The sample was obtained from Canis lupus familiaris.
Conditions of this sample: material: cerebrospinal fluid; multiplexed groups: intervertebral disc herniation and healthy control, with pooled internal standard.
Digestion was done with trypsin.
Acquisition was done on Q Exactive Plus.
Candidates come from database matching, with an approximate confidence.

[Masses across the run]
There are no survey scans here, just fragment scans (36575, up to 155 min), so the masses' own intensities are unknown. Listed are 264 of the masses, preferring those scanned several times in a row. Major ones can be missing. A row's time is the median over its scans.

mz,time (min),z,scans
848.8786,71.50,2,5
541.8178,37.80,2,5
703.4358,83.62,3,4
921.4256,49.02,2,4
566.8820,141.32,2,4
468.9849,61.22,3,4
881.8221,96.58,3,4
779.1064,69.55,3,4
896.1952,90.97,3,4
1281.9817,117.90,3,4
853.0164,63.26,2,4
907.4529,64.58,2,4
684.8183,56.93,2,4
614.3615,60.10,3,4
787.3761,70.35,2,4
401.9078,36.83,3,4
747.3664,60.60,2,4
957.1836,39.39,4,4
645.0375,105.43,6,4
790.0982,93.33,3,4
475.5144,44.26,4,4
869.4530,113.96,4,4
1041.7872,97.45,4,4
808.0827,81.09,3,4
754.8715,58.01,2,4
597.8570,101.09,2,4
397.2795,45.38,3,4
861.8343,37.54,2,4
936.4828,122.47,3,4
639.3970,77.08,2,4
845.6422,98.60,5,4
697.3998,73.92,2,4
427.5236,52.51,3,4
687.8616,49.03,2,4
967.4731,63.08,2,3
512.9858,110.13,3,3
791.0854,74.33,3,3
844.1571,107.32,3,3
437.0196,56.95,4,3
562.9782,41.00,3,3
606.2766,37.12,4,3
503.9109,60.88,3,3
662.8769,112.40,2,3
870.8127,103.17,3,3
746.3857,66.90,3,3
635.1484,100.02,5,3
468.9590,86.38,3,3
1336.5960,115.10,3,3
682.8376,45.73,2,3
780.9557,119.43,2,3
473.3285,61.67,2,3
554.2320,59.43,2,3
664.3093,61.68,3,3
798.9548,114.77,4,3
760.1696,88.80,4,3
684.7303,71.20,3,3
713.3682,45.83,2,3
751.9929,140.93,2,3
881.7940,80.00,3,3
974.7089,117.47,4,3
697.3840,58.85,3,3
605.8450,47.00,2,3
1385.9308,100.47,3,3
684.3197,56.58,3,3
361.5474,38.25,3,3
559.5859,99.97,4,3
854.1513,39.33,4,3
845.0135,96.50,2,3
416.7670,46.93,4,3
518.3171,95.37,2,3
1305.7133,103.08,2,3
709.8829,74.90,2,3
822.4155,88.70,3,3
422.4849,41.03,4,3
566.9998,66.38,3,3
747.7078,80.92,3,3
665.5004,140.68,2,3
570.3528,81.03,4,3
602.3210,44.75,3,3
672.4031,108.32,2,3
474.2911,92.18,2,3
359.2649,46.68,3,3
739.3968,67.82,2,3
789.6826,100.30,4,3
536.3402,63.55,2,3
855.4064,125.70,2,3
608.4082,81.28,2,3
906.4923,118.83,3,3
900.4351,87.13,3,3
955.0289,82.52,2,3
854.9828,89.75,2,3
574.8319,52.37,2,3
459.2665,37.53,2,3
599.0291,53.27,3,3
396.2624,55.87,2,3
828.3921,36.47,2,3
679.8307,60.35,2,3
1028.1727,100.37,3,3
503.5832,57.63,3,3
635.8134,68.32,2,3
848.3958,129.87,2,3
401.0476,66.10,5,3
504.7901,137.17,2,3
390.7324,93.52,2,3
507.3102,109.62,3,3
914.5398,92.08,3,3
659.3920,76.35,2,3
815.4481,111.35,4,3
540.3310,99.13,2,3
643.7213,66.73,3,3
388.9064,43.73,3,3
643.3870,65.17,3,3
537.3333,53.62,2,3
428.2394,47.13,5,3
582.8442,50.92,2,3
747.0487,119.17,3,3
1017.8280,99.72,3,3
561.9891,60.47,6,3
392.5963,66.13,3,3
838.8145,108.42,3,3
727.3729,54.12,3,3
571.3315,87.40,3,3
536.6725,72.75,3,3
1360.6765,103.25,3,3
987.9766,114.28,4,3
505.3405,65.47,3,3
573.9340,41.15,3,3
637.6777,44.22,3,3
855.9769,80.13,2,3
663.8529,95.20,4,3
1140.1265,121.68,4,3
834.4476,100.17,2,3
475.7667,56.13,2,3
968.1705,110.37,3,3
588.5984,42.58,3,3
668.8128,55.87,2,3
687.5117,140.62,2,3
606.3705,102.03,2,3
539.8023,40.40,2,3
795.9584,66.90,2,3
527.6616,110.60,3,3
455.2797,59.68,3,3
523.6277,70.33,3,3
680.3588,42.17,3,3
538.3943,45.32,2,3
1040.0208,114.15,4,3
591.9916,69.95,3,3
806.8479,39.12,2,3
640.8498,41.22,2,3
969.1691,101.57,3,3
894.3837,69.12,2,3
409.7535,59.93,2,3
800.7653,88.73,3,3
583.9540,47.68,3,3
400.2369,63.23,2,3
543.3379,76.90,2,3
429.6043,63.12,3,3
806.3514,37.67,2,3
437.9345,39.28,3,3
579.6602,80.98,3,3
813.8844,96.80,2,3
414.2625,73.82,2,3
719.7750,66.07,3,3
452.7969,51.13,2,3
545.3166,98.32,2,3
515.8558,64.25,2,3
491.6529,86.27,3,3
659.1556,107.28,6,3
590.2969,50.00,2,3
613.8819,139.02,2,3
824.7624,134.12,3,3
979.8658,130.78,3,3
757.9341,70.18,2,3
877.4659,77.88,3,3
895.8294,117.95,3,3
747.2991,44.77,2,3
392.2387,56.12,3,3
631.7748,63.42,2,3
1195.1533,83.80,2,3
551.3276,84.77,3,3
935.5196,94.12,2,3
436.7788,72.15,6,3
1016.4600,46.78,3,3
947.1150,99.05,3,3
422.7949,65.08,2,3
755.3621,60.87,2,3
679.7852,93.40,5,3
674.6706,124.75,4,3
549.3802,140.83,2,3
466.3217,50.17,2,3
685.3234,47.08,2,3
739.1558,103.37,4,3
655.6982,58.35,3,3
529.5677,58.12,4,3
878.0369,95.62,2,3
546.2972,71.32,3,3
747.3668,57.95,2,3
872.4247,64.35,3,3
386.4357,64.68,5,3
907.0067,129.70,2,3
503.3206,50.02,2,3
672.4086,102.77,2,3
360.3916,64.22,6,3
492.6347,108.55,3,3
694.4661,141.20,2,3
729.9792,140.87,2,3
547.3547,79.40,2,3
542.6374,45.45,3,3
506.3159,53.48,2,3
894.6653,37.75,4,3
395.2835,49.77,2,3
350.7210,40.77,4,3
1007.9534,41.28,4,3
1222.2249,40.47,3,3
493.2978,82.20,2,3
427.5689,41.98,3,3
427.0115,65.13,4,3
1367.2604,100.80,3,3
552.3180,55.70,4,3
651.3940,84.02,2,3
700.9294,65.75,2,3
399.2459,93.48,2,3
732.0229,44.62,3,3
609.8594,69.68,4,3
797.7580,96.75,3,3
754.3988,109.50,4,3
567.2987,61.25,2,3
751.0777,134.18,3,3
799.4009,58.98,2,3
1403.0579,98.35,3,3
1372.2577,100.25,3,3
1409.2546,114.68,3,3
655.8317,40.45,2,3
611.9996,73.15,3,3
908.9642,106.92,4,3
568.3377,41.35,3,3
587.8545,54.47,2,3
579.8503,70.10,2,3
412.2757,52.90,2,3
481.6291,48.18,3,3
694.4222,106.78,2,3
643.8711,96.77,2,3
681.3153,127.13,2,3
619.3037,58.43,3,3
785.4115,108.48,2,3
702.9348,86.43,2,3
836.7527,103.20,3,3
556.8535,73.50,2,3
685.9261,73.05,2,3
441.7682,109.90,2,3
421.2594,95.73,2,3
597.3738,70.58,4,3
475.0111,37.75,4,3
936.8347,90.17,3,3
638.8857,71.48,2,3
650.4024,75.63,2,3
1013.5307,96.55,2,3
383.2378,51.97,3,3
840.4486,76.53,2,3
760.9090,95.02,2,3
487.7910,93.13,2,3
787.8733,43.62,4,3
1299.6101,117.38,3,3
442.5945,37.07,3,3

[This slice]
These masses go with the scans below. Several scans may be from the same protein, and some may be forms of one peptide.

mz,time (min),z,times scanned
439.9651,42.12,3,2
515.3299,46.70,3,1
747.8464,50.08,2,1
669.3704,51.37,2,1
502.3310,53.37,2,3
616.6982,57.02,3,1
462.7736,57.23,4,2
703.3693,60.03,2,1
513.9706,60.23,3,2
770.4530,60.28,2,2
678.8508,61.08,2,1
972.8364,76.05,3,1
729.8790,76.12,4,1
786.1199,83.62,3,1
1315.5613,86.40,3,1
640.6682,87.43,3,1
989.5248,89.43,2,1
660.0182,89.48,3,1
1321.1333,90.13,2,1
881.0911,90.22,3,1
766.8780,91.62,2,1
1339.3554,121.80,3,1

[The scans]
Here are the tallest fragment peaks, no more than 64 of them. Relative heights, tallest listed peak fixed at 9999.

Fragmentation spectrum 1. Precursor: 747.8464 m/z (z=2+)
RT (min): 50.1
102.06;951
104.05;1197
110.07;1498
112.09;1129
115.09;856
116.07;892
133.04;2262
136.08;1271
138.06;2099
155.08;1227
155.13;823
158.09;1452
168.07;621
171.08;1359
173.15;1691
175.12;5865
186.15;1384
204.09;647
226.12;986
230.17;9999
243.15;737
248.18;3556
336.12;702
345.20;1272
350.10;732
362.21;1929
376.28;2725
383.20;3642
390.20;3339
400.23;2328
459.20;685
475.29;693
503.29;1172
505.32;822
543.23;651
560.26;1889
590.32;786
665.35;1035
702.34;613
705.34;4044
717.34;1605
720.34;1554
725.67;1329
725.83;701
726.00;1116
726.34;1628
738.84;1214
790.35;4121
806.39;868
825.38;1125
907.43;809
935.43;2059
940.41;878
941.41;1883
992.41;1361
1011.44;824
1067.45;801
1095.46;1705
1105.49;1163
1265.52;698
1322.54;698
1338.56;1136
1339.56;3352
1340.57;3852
Peak annotations: [(175.12, "y1"), (400.23, "y4"), (560.26, "y5"), (790.35, "y7"), (992.41, "y9"), (1105.49, "y10"), (390.20, "b1"), (503.29, "b2"), (590.32, "b3"), (705.34, "b4"), (806.39, "b5"), (935.43, "b6"), (1095.46, "b7"), (158.09, "y1-NH3"), (383.20, "y4-NH3"), (543.23, "y5-NH3"), (362.21, "a1"), (475.29, "a2"), (738.84, "precursor-H2O 2+"), (226.12, "int. PGA"), (102.06, "immonium E"), (112.09, "immonium R-NH3"), (133.04, "immonium C(cam)"), (230.17, "whole tag")]
Rank 1: (+229.16)-C(+57.02)LSDTEC(+57.02)PGAR (high, 99%)
From: Peptidase inhibitor 3 (PI3, D3DMB4)

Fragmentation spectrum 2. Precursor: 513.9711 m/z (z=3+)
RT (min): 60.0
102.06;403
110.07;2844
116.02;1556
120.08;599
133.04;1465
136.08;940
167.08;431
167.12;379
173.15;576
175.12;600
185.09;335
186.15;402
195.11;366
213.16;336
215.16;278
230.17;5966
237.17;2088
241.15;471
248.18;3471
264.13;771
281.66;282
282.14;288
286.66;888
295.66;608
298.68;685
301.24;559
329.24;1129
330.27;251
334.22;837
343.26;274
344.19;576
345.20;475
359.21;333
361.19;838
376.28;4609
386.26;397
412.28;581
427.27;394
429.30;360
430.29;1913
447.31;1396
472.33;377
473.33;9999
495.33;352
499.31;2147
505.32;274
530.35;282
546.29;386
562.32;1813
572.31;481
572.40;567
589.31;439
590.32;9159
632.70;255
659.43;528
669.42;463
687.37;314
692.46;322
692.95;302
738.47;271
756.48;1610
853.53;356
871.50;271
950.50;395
Peak annotations: [(376.28, "y1"), (473.33, "y2"), (237.17, "y2 2+"), (572.40, "y3"), (659.43, "y4"), (756.48, "y5"), (853.53, "y6"), (427.27, "y6 2+"), (329.24, "b1"), (430.29, "b2"), (590.32, "b3"), (687.37, "b4"), (738.47, "y5-H2O"), (412.28, "b2-H2O"), (572.31, "b3-H2O"), (950.50, "b7-H2O"), (301.24, "a1"), (562.32, "a3"), (167.08, "int. PS-H2O"), (167.12, "int. PP-CO"), (185.09, "int. PS"), (195.11, "int. PP"), (264.13, "int. PPS-H2O"), (282.14, "int. PPS"), (133.04, "immonium C(cam)"), (230.17, "whole tag")]
Rank 1: (+229.16)-VTC(+57.02)PPPSVPK(+229.16) (high, 99%)
From: Beta-2-glycoprotein 1 (APOH, P33703)

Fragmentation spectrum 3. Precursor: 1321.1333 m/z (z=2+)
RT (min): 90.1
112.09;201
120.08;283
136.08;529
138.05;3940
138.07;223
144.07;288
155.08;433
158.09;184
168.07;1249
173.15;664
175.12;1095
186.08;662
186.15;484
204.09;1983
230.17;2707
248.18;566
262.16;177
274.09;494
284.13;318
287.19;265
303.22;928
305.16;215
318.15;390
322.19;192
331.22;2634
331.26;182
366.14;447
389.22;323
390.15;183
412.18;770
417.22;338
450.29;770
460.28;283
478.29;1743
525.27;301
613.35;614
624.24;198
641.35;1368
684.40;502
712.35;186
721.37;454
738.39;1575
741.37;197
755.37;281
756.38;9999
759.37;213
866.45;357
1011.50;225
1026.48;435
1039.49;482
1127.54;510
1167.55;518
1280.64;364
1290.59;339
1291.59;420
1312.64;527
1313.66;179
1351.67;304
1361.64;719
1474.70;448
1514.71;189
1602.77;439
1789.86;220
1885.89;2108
Peak annotations: [(175.12, "y1"), (322.19, "y2"), (738.39, "y6"), (866.45, "y7"), (1026.48, "y8"), (1127.54, "y9"), (1290.59, "y10"), (1361.64, "y11"), (1474.70, "y12"), (1602.77, "y13"), (1885.89, "y16"), (331.22, "b1"), (478.29, "b2"), (641.35, "b3"), (756.38, "b4"), (1039.49, "b7"), (1167.55, "b8"), (1280.64, "b9"), (1351.67, "b10"), (158.09, "y1-NH3"), (305.16, "y2-NH3"), (721.37, "y6-NH3"), (460.28, "b2-H2O"), (303.22, "a1"), (450.29, "a2"), (613.35, "a3"), (1011.50, "a7"), (155.08, "int. PG"), (284.13, "int. PGE"), (318.15, "int. PGY"), (412.18, "int. PGEQ"), (417.22, "int. PGYV"), (525.27, "int. PGEQI"), (112.09, "immonium R-NH3"), (120.08, "immonium F"), (136.08, "immonium Y"), (230.17, "whole tag"), (1291.59, "y10 isotope")]
Rank 1: (+229.16)-TFYDPGEQIAYTC(+57.02)QPGYVFR (high, 99%)
From: Beta-2-glycoprotein 1 (APOH, P33703)

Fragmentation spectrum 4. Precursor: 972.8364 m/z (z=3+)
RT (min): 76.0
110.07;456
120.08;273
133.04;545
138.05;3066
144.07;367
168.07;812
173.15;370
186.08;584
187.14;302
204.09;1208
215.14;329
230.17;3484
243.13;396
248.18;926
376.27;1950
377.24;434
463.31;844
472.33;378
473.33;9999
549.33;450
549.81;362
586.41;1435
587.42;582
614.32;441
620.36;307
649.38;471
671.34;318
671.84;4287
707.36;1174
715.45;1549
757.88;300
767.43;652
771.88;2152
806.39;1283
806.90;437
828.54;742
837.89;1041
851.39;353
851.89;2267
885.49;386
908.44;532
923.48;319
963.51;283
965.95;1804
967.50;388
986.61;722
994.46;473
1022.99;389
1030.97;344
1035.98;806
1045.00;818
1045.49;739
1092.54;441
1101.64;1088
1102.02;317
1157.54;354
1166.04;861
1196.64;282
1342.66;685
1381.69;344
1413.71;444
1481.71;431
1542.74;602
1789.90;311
Peak annotations: [(376.27, "y1"), (473.33, "y2"), (586.41, "y3"), (715.45, "y4"), (828.54, "y5"), (986.61, "y7"), (1101.64, "y8"), (587.42, "b1"), (549.81, "b5 2+"), (614.32, "b6 2+"), (1342.66, "b7"), (671.84, "b7 2+"), (1413.71, "b8"), (707.36, "b8 2+"), (1542.74, "b9"), (771.88, "b9 2+"), (851.89, "b10 2+"), (908.44, "b11 2+"), (965.95, "b12 2+"), (994.46, "b13 2+"), (1166.04, "b16 2+"), (1035.98, "b14-H2O 2+"), (1157.54, "b16-NH3 2+"), (187.14, "int. TI-CO"), (215.14, "int. TI"), (243.13, "int. IE"), (133.04, "immonium C(cam)"), (230.17, "whole tag")]
Rank 1: (+229.16)-K(+229.16)C(+57.02)SYTEDAEC(+57.02)IDGTIEIPK(+229.16) (high, 99%)
From: Beta-2-glycoprotein 1 (APOH, P33703)

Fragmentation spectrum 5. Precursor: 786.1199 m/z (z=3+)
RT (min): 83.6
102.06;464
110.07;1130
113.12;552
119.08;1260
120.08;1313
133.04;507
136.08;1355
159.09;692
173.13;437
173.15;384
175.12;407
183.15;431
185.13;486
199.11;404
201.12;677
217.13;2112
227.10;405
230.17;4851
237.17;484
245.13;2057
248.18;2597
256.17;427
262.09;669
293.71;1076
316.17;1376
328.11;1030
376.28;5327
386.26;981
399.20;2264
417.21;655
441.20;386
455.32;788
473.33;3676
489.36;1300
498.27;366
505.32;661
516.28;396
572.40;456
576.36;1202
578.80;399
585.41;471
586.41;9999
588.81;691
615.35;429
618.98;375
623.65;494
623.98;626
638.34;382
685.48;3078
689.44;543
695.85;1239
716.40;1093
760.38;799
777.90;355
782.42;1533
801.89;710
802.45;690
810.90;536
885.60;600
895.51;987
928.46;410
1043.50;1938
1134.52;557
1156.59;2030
Peak annotations: [(376.28, "y1"), (489.36, "y2"), (586.41, "y3"), (293.71, "y3 2+"), (685.48, "y4"), (885.60, "y6"), (262.09, "b2"), (716.40, "b4"), (1043.50, "b7"), (1156.59, "b8"), (578.80, "b8 2+"), (777.90, "b12-H2O 2+"), (316.17, "int. PFA"), (328.11, "int. PDD"), (417.21, "int. PFAT"), (441.20, "int. PDDI"), (516.28, "int. PFATV"), (615.35, "int. C(+57.02)PK(+229.16)"), (782.42, "int. PK(+229.16)PDD"), (895.51, "int. PK(+229.16)PDDI"), (120.08, "immonium F"), (133.04, "immonium C(cam)"), (230.17, "whole tag")]
Rank 1: TC(+57.02)PK(+229.16)PDDIPFATVVPLK(+229.16) (high, 99%)
From: Beta-2-glycoprotein 1 (APOH, P33703)

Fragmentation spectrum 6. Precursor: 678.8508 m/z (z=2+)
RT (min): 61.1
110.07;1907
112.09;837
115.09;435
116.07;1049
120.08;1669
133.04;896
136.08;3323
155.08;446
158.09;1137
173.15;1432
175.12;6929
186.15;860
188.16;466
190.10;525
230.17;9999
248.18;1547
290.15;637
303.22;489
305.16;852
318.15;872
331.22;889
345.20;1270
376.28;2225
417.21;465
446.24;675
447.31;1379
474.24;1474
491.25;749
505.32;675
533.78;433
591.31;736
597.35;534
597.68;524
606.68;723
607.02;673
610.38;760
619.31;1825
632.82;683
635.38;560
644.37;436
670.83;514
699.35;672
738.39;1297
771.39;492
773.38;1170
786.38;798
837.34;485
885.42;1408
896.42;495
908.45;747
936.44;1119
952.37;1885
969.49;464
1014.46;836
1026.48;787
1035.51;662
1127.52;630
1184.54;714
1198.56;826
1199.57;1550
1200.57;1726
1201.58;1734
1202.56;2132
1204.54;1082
Relative to scan 3, this peptide measures about 1284.56 Da lighter. Shared peaks include scan 3's b1, y1, y6 and y8.
Peak annotations: [(175.12, "y1"), (738.39, "y6"), (1026.48, "y8"), (331.22, "b1"), (491.25, "b2"), (619.31, "b3"), (773.38, "b5"), (936.44, "b6"), (1035.51, "b7"), (158.09, "y1-NH3"), (305.16, "y2-NH3"), (303.22, "a1"), (591.31, "a3"), (908.45, "a6"), (318.15, "int. PGY"), (417.21, "int. PGYV"), (112.09, "immonium R-NH3"), (120.08, "immonium F"), (133.04, "immonium C(cam)"), (136.08, "immonium Y"), (230.17, "whole tag")]
Rank 1: (+229.16)-TC(+57.02)QPGYVFR (high, 99%)
From: Beta-2-glycoprotein 1 (APOH, P33703)

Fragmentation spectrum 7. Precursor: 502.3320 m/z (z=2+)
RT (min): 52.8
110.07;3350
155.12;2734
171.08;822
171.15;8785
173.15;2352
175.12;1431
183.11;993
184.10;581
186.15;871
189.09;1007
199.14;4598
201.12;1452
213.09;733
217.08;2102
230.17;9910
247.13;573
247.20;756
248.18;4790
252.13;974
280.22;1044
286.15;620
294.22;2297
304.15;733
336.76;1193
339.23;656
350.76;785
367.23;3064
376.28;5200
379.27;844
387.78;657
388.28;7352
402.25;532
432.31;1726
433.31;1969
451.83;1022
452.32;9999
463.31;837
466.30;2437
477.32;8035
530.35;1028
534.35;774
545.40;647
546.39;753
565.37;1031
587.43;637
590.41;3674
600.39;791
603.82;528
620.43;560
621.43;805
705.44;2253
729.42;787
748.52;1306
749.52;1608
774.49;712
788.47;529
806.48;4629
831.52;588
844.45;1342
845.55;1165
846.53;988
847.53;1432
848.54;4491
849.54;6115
Peak annotations: no ion series assigned
Rank 1: none found

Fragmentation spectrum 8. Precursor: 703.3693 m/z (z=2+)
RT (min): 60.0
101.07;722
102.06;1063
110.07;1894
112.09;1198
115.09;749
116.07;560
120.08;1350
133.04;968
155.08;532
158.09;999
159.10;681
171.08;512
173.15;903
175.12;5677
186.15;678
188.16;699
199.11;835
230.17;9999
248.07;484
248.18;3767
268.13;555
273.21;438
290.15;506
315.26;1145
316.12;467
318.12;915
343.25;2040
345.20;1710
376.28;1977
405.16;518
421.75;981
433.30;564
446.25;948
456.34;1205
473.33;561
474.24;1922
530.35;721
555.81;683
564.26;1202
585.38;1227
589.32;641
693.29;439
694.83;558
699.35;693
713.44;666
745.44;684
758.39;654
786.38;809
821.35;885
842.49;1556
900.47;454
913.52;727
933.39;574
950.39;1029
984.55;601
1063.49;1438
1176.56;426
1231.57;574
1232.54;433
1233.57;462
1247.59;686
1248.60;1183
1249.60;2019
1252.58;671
Peak annotations: [(175.12, "y1"), (564.26, "y5"), (693.29, "y6"), (821.35, "y7"), (950.39, "y8"), (1063.49, "y9"), (343.25, "b1"), (456.34, "b2"), (585.38, "b3"), (713.44, "b4"), (842.49, "b5"), (913.52, "b6"), (984.55, "b7"), (158.09, "y1-NH3"), (318.12, "y2-NH3"), (405.16, "y3-NH3"), (315.26, "a1"), (101.07, "immonium Q"), (102.06, "immonium E"), (112.09, "immonium R-NH3"), (133.04, "immonium C(cam)"), (230.17, "whole tag")]
Rank 1: (+229.16)-LLEQEAASC(+57.02)R (high, 99%)
From: Collagen alpha-1(XVIII) chain (A0A8C0MMP1)

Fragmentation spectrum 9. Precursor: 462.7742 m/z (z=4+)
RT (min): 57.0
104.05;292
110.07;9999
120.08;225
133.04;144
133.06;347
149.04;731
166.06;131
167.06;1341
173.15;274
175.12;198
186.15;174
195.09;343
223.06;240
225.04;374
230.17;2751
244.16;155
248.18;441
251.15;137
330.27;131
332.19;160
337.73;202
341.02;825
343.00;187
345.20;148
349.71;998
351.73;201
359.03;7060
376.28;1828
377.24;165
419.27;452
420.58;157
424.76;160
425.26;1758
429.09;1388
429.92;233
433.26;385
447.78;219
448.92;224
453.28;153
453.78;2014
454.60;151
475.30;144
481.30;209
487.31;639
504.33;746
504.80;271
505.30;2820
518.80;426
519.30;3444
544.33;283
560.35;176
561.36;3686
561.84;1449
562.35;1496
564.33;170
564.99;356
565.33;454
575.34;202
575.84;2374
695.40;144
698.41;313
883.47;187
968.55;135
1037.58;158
Peak annotations: [(376.28, "y1"), (504.33, "y2"), (561.36, "y3"), (698.41, "y4"), (349.71, "y4 2+"), (377.24, "b1"), (425.26, "b3 2+"), (453.78, "b4 2+"), (1037.58, "b5"), (519.30, "b5 2+"), (575.84, "b6 2+"), (429.92, "b7 3+"), (448.92, "b8 3+"), (487.31, "y2-NH3"), (244.16, "y2-NH3 2+"), (544.33, "y3-NH3"), (195.09, "int. HG"), (251.15, "int. LH"), (104.05, "immonium M"), (110.07, "immonium H"), (120.08, "immonium F"), (230.17, "whole tag")]
Rank 1: (+229.16)-FK(+229.16)DGMLHGQK(+229.16) (high, 99%)
From: Beta-2-glycoprotein 1 (APOH, P33703)

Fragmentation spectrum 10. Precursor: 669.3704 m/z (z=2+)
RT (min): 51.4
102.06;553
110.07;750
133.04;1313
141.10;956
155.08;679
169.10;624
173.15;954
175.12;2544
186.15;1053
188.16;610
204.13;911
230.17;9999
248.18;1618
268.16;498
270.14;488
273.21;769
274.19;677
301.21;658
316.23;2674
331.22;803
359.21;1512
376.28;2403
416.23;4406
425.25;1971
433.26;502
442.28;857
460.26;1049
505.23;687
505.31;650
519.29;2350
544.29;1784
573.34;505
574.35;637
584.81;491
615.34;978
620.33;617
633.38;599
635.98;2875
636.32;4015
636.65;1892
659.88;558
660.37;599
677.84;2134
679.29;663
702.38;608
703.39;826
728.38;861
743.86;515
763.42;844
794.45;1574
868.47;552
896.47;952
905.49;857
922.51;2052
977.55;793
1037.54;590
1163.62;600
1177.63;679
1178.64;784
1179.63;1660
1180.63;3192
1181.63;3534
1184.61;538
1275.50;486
Peak annotations: [(175.12, "y1"), (442.28, "y4"), (794.45, "y8"), (922.51, "y9"), (1037.54, "y10"), (301.21, "b1"), (416.23, "b2"), (544.29, "b3"), (728.38, "b5"), (896.47, "b7"), (1163.62, "b10"), (425.25, "y4-NH3"), (905.49, "y9-NH3"), (273.21, "a1"), (868.47, "a7"), (660.37, "precursor-H2O 2+"), (268.16, "int. PGL"), (230.17, "whole tag")]
Rank 1: (+229.16)-ADQPSPAPGLR (high, 99%)
From: Kringle domain-containing protein (PIK3IP1, A0A8C0NUU5)

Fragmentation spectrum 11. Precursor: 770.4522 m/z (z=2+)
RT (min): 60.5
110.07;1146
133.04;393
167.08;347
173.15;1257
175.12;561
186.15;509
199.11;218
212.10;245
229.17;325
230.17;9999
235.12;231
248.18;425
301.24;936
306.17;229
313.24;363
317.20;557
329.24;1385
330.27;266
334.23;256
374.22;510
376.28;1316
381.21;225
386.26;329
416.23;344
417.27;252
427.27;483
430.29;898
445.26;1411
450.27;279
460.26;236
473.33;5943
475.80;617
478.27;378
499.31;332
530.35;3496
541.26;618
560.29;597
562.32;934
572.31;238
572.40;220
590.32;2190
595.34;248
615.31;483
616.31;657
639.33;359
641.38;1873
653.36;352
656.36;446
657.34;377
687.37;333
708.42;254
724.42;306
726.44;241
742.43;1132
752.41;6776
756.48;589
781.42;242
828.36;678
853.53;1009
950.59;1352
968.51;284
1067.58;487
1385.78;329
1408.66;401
The same neutral mass as scan 2, in a different charge state. Recurring here: scan 2's b3, b4, y1, y2, y3, y5, y6 and y6 2+.
Peak annotations: [(376.28, "y1"), (473.33, "y2"), (572.40, "y3"), (756.48, "y5"), (853.53, "y6"), (427.27, "y6 2+"), (950.59, "y7"), (475.80, "y7 2+"), (329.24, "b1"), (430.29, "b2"), (590.32, "b3"), (687.37, "b4"), (968.51, "b7"), (1067.58, "b8"), (572.31, "b3-H2O"), (301.24, "a1"), (562.32, "a3"), (381.21, "int. PPSV"), (478.27, "int. PPPSV"), (133.04, "immonium C(cam)"), (230.17, "whole tag")]
Rank 1: (+229.16)-VTC(+57.02)PPPSVPK(+229.16) (high, 99%)
From: Beta-2-glycoprotein 1 (APOH, P33703)

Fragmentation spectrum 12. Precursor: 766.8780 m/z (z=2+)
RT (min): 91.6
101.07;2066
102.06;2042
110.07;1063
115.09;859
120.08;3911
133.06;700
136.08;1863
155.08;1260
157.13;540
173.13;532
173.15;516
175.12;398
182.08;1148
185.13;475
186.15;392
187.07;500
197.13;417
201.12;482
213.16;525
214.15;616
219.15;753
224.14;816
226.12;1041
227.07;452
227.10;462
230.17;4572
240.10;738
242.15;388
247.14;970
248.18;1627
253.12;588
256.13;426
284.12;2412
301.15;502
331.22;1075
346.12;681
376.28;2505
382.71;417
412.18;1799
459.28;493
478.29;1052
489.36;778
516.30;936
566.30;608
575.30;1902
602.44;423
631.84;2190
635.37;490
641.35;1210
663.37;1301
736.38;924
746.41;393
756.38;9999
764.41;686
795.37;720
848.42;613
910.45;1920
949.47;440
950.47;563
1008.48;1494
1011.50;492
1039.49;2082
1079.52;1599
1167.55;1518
Compared with scan 3, the neutral mass is about 1108.51 Da lighter. Recurring here: scan 3's b1, b2, b3, b4, b7 and b8. Moved by the same mass: scan 3's y10 to 182.08 (y1 here), y11 to 253.12 (y2 here).
Peak annotations: [(182.08, "y1"), (253.12, "y2"), (331.22, "b1"), (478.29, "b2"), (641.35, "b3"), (756.38, "b4"), (910.45, "b6"), (1039.49, "b7"), (1167.55, "b8"), (1011.50, "a7"), (284.12, "int. PGE"), (412.18, "int. PGEQ"), (101.07, "immonium Q"), (102.06, "immonium E"), (120.08, "immonium F"), (136.08, "immonium Y"), (230.17, "whole tag")]
Rank 1: (+229.16)-TFYDPGEQIAY (high, 99%)
From: Beta-2-glycoprotein 1 (APOH, P33703)

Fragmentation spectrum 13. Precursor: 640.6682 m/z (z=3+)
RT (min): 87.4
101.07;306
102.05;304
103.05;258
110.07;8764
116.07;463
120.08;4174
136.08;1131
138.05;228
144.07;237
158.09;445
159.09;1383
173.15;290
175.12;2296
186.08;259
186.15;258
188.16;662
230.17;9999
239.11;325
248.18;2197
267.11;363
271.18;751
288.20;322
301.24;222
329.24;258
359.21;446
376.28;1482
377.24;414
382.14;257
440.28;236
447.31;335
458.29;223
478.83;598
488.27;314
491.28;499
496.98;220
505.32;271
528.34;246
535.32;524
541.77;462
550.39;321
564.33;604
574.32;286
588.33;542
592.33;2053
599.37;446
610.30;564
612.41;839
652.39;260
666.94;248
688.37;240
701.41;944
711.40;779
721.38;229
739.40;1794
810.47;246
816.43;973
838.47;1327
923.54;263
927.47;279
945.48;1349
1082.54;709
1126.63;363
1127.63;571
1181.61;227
Peak annotations: [(175.12, "y1"), (288.20, "y2"), (588.33, "y4"), (701.41, "y5"), (816.43, "y6"), (945.48, "y7"), (1082.54, "y8"), (541.77, "y8 2+"), (1181.61, "y9"), (377.24, "b1"), (491.28, "b2"), (592.33, "b3"), (739.40, "b4"), (838.47, "b5"), (488.27, "b6 2+"), (610.30, "b8 2+"), (158.09, "y1-NH3"), (271.18, "y2-NH3"), (927.47, "y7-H2O"), (574.32, "b3-H2O"), (564.33, "a3"), (711.40, "a4"), (810.47, "a5"), (239.11, "int. HE-CO"), (267.11, "int. HE"), (382.14, "int. HED"), (102.05, "immonium E"), (110.07, "immonium H"), (120.08, "immonium F"), (159.09, "immonium W"), (230.17, "whole tag")]
Rank 1: (+229.16)-FNTFVHEDIWNIR (high, 99%)
From: Ribonuclease 4 (RNASE4, A0A8C0MJ86)

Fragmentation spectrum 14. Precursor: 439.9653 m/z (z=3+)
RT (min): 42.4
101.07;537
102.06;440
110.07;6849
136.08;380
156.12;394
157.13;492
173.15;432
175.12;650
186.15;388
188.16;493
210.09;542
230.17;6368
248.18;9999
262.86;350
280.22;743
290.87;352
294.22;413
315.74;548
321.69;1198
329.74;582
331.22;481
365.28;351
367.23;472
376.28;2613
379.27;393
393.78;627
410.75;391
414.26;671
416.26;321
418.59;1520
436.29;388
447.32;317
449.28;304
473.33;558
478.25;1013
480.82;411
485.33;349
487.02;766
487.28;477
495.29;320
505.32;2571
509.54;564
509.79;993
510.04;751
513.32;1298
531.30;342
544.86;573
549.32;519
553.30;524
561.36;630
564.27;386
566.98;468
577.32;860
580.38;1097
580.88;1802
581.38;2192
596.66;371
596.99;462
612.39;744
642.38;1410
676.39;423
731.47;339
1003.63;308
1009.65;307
Peak annotations: [(376.28, "y1"), (561.36, "y4"), (731.47, "y6"), (294.22, "b1 2+"), (329.74, "b2 2+"), (379.27, "b3 2+"), (230.17, "whole tag")]
Rank 1: (+229.16)-K(+229.16)AVGAGK(+229.16) (medium, 80%) or (+229.16)-K(+229.16)AVGGAK(+229.16) (very low, 5%)
From: Tr-type G domain-containing protein (A0A8I3S0I8), if the peptide is right

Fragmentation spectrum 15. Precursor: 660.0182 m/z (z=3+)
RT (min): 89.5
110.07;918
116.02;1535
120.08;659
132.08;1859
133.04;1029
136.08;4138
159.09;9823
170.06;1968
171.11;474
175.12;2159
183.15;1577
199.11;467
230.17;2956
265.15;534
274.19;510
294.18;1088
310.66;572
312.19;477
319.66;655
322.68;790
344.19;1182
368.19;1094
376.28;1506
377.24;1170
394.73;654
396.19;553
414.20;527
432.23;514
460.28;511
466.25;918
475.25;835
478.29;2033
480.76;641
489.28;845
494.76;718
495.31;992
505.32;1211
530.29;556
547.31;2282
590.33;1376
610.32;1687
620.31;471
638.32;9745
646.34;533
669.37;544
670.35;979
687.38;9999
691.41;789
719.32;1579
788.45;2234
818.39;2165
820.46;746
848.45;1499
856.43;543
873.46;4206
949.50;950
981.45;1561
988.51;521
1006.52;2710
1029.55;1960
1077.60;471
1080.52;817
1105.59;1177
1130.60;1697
Peak annotations: [(175.12, "y1"), (274.19, "y2"), (489.28, "y4"), (590.33, "y5"), (687.38, "y6"), (344.19, "y6 2+"), (873.46, "y7"), (1029.55, "y9"), (1130.60, "y10"), (377.24, "b1"), (478.29, "b2"), (638.32, "b3"), (848.45, "b5"), (949.50, "b6"), (1006.52, "b7"), (1105.59, "b8"), (669.37, "y6-H2O"), (670.35, "y6-NH3"), (856.43, "y7-NH3"), (460.28, "b2-H2O"), (620.31, "b3-H2O"), (988.51, "b7-H2O"), (610.32, "a3"), (820.46, "a5"), (1077.60, "a8"), (171.11, "int. PT-CO"), (199.11, "int. PT"), (294.18, "int. PLT-H2O"), (312.19, "int. PLT"), (414.20, "int. PTNT"), (120.08, "immonium F"), (133.04, "immonium C(cam)"), (159.09, "immonium W"), (230.17, "whole tag")]
Rank 1: (+229.16)-FTC(+57.02)PLTGVWPTNTVR (high, 99%)
From: Beta-2-glycoprotein 1 (APOH, P33703)

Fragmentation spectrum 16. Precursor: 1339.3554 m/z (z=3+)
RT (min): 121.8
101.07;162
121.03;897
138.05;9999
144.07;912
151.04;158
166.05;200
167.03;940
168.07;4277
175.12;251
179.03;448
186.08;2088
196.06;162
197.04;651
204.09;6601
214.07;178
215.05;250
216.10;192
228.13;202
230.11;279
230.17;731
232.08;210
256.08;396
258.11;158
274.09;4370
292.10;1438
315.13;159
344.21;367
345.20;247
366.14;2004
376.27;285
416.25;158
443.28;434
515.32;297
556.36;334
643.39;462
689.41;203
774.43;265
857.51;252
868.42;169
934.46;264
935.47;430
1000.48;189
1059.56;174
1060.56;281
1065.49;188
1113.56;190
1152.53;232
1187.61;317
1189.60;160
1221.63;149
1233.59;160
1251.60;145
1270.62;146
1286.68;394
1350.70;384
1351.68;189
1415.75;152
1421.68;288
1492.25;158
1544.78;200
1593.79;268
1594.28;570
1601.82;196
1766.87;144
Peak annotations: no ion series assigned
Rank 1: unknown

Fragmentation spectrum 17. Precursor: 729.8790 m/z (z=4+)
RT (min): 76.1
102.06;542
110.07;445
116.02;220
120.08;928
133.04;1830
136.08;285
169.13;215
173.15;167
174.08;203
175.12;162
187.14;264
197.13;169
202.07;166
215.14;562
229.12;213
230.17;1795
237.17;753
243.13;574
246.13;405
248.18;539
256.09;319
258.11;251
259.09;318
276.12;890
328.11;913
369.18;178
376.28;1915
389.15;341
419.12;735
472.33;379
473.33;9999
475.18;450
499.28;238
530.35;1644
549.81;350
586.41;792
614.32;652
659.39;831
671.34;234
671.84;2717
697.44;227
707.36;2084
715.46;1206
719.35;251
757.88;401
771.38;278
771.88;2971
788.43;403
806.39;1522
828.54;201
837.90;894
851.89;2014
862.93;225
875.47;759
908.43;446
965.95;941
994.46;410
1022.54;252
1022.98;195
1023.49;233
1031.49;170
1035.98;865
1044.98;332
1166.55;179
Same neutral mass as scan 4, at another charge and at about the same time. The peaks in common include scan 4's b11 2+, b12 2+, b13 2+, y1, y2, y3, y4 and y5.
Peak annotations: [(376.28, "y1"), (473.33, "y2"), (237.17, "y2 2+"), (586.41, "y3"), (715.46, "y4"), (828.54, "y5"), (499.28, "b4 2+"), (549.81, "b5 2+"), (614.32, "b6 2+"), (671.84, "b7 2+"), (707.36, "b8 2+"), (771.88, "b9 2+"), (851.89, "b10 2+"), (908.43, "b11 2+"), (965.95, "b12 2+"), (994.46, "b13 2+"), (1044.98, "b14 2+"), (697.44, "y4-H2O"), (1035.98, "b14-H2O 2+"), (187.14, "int. TI-CO"), (197.13, "int. TI-H2O"), (215.14, "int. TI"), (229.12, "int. ID"), (243.13, "int. IE"), (389.15, "int. C(+57.02)ID"), (102.06, "immonium E"), (133.04, "immonium C(cam)"), (136.08, "immonium Y"), (230.17, "whole tag")]
Rank 1: (+229.16)-K(+229.16)C(+57.02)SYTEDAEC(+57.02)IDGTIEIPK(+229.16) (high, 99%)
From: Beta-2-glycoprotein 1 (APOH, P33703)

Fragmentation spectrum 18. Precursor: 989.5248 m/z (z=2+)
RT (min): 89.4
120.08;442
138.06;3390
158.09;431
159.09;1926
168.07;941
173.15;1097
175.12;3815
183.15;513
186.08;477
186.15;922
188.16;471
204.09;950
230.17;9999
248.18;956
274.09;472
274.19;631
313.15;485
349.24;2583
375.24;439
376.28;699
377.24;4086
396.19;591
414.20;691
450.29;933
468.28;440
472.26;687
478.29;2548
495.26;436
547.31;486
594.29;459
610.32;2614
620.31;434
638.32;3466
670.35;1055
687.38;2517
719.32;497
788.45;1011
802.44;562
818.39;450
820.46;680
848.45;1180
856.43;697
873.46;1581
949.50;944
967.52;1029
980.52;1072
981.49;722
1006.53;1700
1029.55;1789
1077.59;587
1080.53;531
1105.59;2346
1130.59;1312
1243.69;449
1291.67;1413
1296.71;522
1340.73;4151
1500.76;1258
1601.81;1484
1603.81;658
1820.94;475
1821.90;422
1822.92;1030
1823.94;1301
The same neutral mass as scan 15, in a different charge state and at about the same time. Recurring here: that scan's b7, b8, y1, y2, y6, y7, y9 and y10.
Peak annotations: [(175.12, "y1"), (274.19, "y2"), (375.24, "y3"), (687.38, "y6"), (873.46, "y7"), (1029.55, "y9"), (1130.59, "y10"), (1340.73, "y12"), (1500.76, "y13"), (1601.81, "y14"), (377.24, "b1"), (478.29, "b2"), (638.32, "b3"), (848.45, "b5"), (949.50, "b6"), (1006.53, "b7"), (1105.59, "b8"), (1291.67, "b9"), (1603.81, "b12"), (158.09, "y1-NH3"), (472.26, "y4-NH3"), (670.35, "y6-NH3"), (856.43, "y7-NH3"), (620.31, "b3-H2O"), (349.24, "a1"), (450.29, "a2"), (610.32, "a3"), (820.46, "a5"), (980.52, "precursor-H2O 2+"), (313.15, "int. PTN"), (414.20, "int. PTNT"), (468.28, "int. PLTGV"), (120.08, "immonium F"), (159.09, "immonium W"), (230.17, "whole tag")]
Rank 1: (+229.16)-FTC(+57.02)PLTGVWPTNTVR (high, 99%)
From: Beta-2-glycoprotein 1 (APOH, P33703)

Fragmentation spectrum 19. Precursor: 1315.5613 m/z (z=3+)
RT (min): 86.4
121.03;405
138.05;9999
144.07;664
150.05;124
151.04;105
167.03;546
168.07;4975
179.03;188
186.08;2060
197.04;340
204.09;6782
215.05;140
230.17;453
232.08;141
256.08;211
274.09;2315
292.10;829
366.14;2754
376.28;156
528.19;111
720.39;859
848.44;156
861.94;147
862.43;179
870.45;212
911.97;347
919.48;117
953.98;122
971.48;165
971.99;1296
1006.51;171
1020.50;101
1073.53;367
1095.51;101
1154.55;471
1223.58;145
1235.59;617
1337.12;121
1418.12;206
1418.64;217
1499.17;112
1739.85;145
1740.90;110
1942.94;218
Peak annotations: [(376.28, "y1"), (720.39, "y4"), (848.44, "y5"), (919.48, "y6"), (1006.51, "y7"), (1020.50, "b7"), (138.05, "HexNAc fragment"), (144.07, "HexNAc fragment"), (168.07, "HexNAc-2H2O"), (186.08, "HexNAc-H2O"), (204.09, "HexNAc"), (274.09, "NeuAc-H2O"), (292.10, "NeuAc"), (366.14, "HexHexNAc"), (528.19, "Hex2HexNAc"), (870.45, "Y0 2+"), (971.99, "Y1 2+"), (1073.53, "Y2 2+"), (1154.55, "Y3 2+"), (1942.94, "Y1"), (230.17, "whole tag")]
Rank 1: (+229.16)-FGN(+2204.77)WSAQPSC(+57.02)K(+229.16) (fairly high, 90%)
From: Beta-2-glycoprotein 1 (APOH, P33703)

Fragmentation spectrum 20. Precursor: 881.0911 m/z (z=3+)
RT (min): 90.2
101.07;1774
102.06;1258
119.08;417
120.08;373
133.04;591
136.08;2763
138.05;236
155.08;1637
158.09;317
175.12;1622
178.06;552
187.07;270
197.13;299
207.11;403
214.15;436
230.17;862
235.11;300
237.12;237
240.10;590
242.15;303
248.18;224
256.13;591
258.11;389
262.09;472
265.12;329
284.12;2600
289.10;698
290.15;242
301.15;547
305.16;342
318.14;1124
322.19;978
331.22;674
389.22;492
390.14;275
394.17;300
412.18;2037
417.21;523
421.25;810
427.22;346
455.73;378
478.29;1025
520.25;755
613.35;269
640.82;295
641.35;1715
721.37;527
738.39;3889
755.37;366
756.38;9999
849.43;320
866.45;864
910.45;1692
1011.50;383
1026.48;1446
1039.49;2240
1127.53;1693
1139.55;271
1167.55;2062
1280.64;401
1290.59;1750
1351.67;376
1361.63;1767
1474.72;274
The same neutral mass as scan 3, at another charge and at about the same time. The peaks in common include that scan's y2, y6, y7, y8, y9, y10, y11 and y12.
Peak annotations: [(175.12, "y1"), (322.19, "y2"), (421.25, "y3"), (738.39, "y6"), (866.45, "y7"), (1026.48, "y8"), (1127.53, "y9"), (1290.59, "y10"), (1361.63, "y11"), (1474.72, "y12"), (331.22, "b1"), (478.29, "b2"), (641.35, "b3"), (756.38, "b4"), (910.45, "b6"), (1039.49, "b7"), (1167.55, "b8"), (1280.64, "b9"), (1351.67, "b10"), (158.09, "y1-NH3"), (305.16, "y2-NH3"), (721.37, "y6-NH3"), (849.43, "y7-NH3"), (613.35, "a3"), (1011.50, "a7"), (1139.55, "a8"), (155.08, "int. PG"), (187.07, "int. GE"), (207.11, "int. AY-CO"), (214.15, "int. QI-CO"), (235.11, "int. AY"), (237.12, "int. YT-CO"), (240.10, "int. EQ-H2O"), (242.15, "int. QI"), (258.11, "int. EQ"), (262.09, "int. TC(+57.02)"), (265.12, "int. YT"), (284.12, "int. PGE"), (289.10, "int. C(+57.02)Q"), (318.14, "int. PGY"), (390.14, "int. TC(+57.02)Q"), (412.18, "int. PGEQ"), (417.21, "int. PGYV"), (101.07, "immonium Q"), (102.06, "immonium E"), (120.08, "immonium F"), (133.04, "immonium C(cam)"), (136.08, "immonium Y"), (230.17, "whole tag")]
Rank 1: (+229.16)-TFYDPGEQIAYTC(+57.02)QPGYVFR (high, 99%)
From: Beta-2-glycoprotein 1 (APOH, P33703)

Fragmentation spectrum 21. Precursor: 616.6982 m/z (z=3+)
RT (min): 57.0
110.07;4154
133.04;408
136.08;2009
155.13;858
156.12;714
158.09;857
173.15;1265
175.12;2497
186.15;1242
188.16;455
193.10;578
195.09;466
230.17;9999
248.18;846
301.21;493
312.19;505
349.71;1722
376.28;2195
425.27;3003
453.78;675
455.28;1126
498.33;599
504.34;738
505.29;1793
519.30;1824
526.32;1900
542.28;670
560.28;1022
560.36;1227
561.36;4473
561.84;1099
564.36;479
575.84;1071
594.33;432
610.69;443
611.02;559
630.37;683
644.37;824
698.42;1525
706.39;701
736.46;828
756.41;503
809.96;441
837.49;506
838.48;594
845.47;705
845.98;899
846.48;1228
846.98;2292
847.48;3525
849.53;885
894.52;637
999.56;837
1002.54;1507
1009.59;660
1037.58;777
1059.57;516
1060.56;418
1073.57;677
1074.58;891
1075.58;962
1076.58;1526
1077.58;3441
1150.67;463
The same neutral mass as scan 9, at another charge and at about the same time. Recurring here: scan 9's b5, b5 2+, b6 2+, y1, y2, y3, y4 and y4 2+.
Peak annotations: [(376.28, "y1"), (504.34, "y2"), (561.36, "y3"), (698.42, "y4"), (349.71, "y4 2+"), (999.56, "y7"), (849.53, "b3"), (425.27, "b3 2+"), (453.78, "b4 2+"), (1037.58, "b5"), (519.30, "b5 2+"), (1150.67, "b6"), (575.84, "b6 2+"), (644.37, "b7 2+"), (1009.59, "a5"), (610.69, "precursor-H2O 3+"), (611.02, "precursor-NH3 3+"), (110.07, "immonium H"), (230.17, "whole tag")]
Rank 1: (+229.16)-FK(+229.16)DGMLHGQK(+229.16) (high, 99%)
From: Beta-2-glycoprotein 1 (APOH, P33703)

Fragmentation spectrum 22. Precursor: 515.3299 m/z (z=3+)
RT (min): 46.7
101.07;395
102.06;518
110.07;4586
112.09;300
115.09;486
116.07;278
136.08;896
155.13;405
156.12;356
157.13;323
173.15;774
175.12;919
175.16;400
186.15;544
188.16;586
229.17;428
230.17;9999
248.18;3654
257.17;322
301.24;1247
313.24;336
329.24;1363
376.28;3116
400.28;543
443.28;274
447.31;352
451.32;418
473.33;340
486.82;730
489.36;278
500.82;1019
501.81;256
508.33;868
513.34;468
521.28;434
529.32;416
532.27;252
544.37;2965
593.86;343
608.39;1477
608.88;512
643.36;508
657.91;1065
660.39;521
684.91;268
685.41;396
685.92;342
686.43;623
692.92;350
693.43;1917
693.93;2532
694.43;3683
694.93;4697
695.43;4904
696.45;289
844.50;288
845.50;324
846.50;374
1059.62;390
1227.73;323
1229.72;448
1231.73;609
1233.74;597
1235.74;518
Peak annotations: [(376.28, "y1"), (447.31, "y2"), (544.37, "y3"), (451.32, "y4 2+"), (508.33, "y5 2+"), (329.24, "b1"), (400.28, "b2"), (529.32, "b3"), (643.36, "b4"), (500.82, "b5 2+"), (301.24, "a1"), (102.06, "immonium E"), (230.17, "whole tag")]
Rank 1: (+229.16)-VAENK(+229.16)PAK(+229.16) (high, 99%)
From: Junctional adhesion molecule A (F11R, A0A8I3Q8L7)

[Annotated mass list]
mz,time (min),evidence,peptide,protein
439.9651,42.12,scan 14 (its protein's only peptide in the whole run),(+229.16)-K(+229.16)AVGAGK(+229.16) (uncertain),"Tr-type G domain-containing protein (A0A8I3S0I8), if the peptide is right (rests on one peptide)"
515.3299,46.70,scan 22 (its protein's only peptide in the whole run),(+229.16)-VAENK(+229.16)PAK(+229.16),F11R (rests on one peptide)
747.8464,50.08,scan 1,(+229.16)-C(+57.02)LSDTEC(+57.02)PGAR,PI3
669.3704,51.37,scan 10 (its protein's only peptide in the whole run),(+229.16)-ADQPSPAPGLR,PIK3IP1 (rests on one peptide)
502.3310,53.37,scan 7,unknown,-
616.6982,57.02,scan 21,(+229.16)-FK(+229.16)DGMLHGQK(+229.16),APOH
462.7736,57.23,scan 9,(+229.16)-FK(+229.16)DGMLHGQK(+229.16),APOH
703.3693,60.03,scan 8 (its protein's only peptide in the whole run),(+229.16)-LLEQEAASC(+57.02)R,Collagen alpha-1(XVIII) chain (A0A8C0MMP1) (rests on one peptide)
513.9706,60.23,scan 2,(+229.16)-VTC(+57.02)PPPSVPK(+229.16),APOH
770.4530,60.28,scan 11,(+229.16)-VTC(+57.02)PPPSVPK(+229.16),APOH
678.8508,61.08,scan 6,(+229.16)-TC(+57.02)QPGYVFR,APOH
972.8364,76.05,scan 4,(+229.16)-K(+229.16)C(+57.02)SYTEDAEC(+57.02)IDGTIEIPK(+229.16),APOH
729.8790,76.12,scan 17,(+229.16)-K(+229.16)C(+57.02)SYTEDAEC(+57.02)IDGTIEIPK(+229.16),APOH
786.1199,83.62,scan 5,TC(+57.02)PK(+229.16)PDDIPFATVVPLK(+229.16),APOH
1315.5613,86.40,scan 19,(+229.16)-FGN(+2204.77)WSAQPSC(+57.02)K(+229.16),APOH
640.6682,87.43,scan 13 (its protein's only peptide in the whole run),(+229.16)-FNTFVHEDIWNIR,RNASE4 (rests on one peptide)
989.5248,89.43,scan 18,(+229.16)-FTC(+57.02)PLTGVWPTNTVR,APOH
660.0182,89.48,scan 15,(+229.16)-FTC(+57.02)PLTGVWPTNTVR,APOH
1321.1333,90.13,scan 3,(+229.16)-TFYDPGEQIAYTC(+57.02)QPGYVFR,APOH
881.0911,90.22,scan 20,(+229.16)-TFYDPGEQIAYTC(+57.02)QPGYVFR,APOH
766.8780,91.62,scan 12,(+229.16)-TFYDPGEQIAY,APOH
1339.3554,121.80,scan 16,unknown,-

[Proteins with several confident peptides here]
- Scans 2, 3, 4, 5, 6, 9, 11, 12, 15, 17, 18, 19, 20 and 21: 9 peptides of Beta-2-glycoprotein 1 (APOH, P33703). These scans cover residues 22-58, 64-78, 140-149, 251-261, 286-295 and 306-324 of its 345 residues.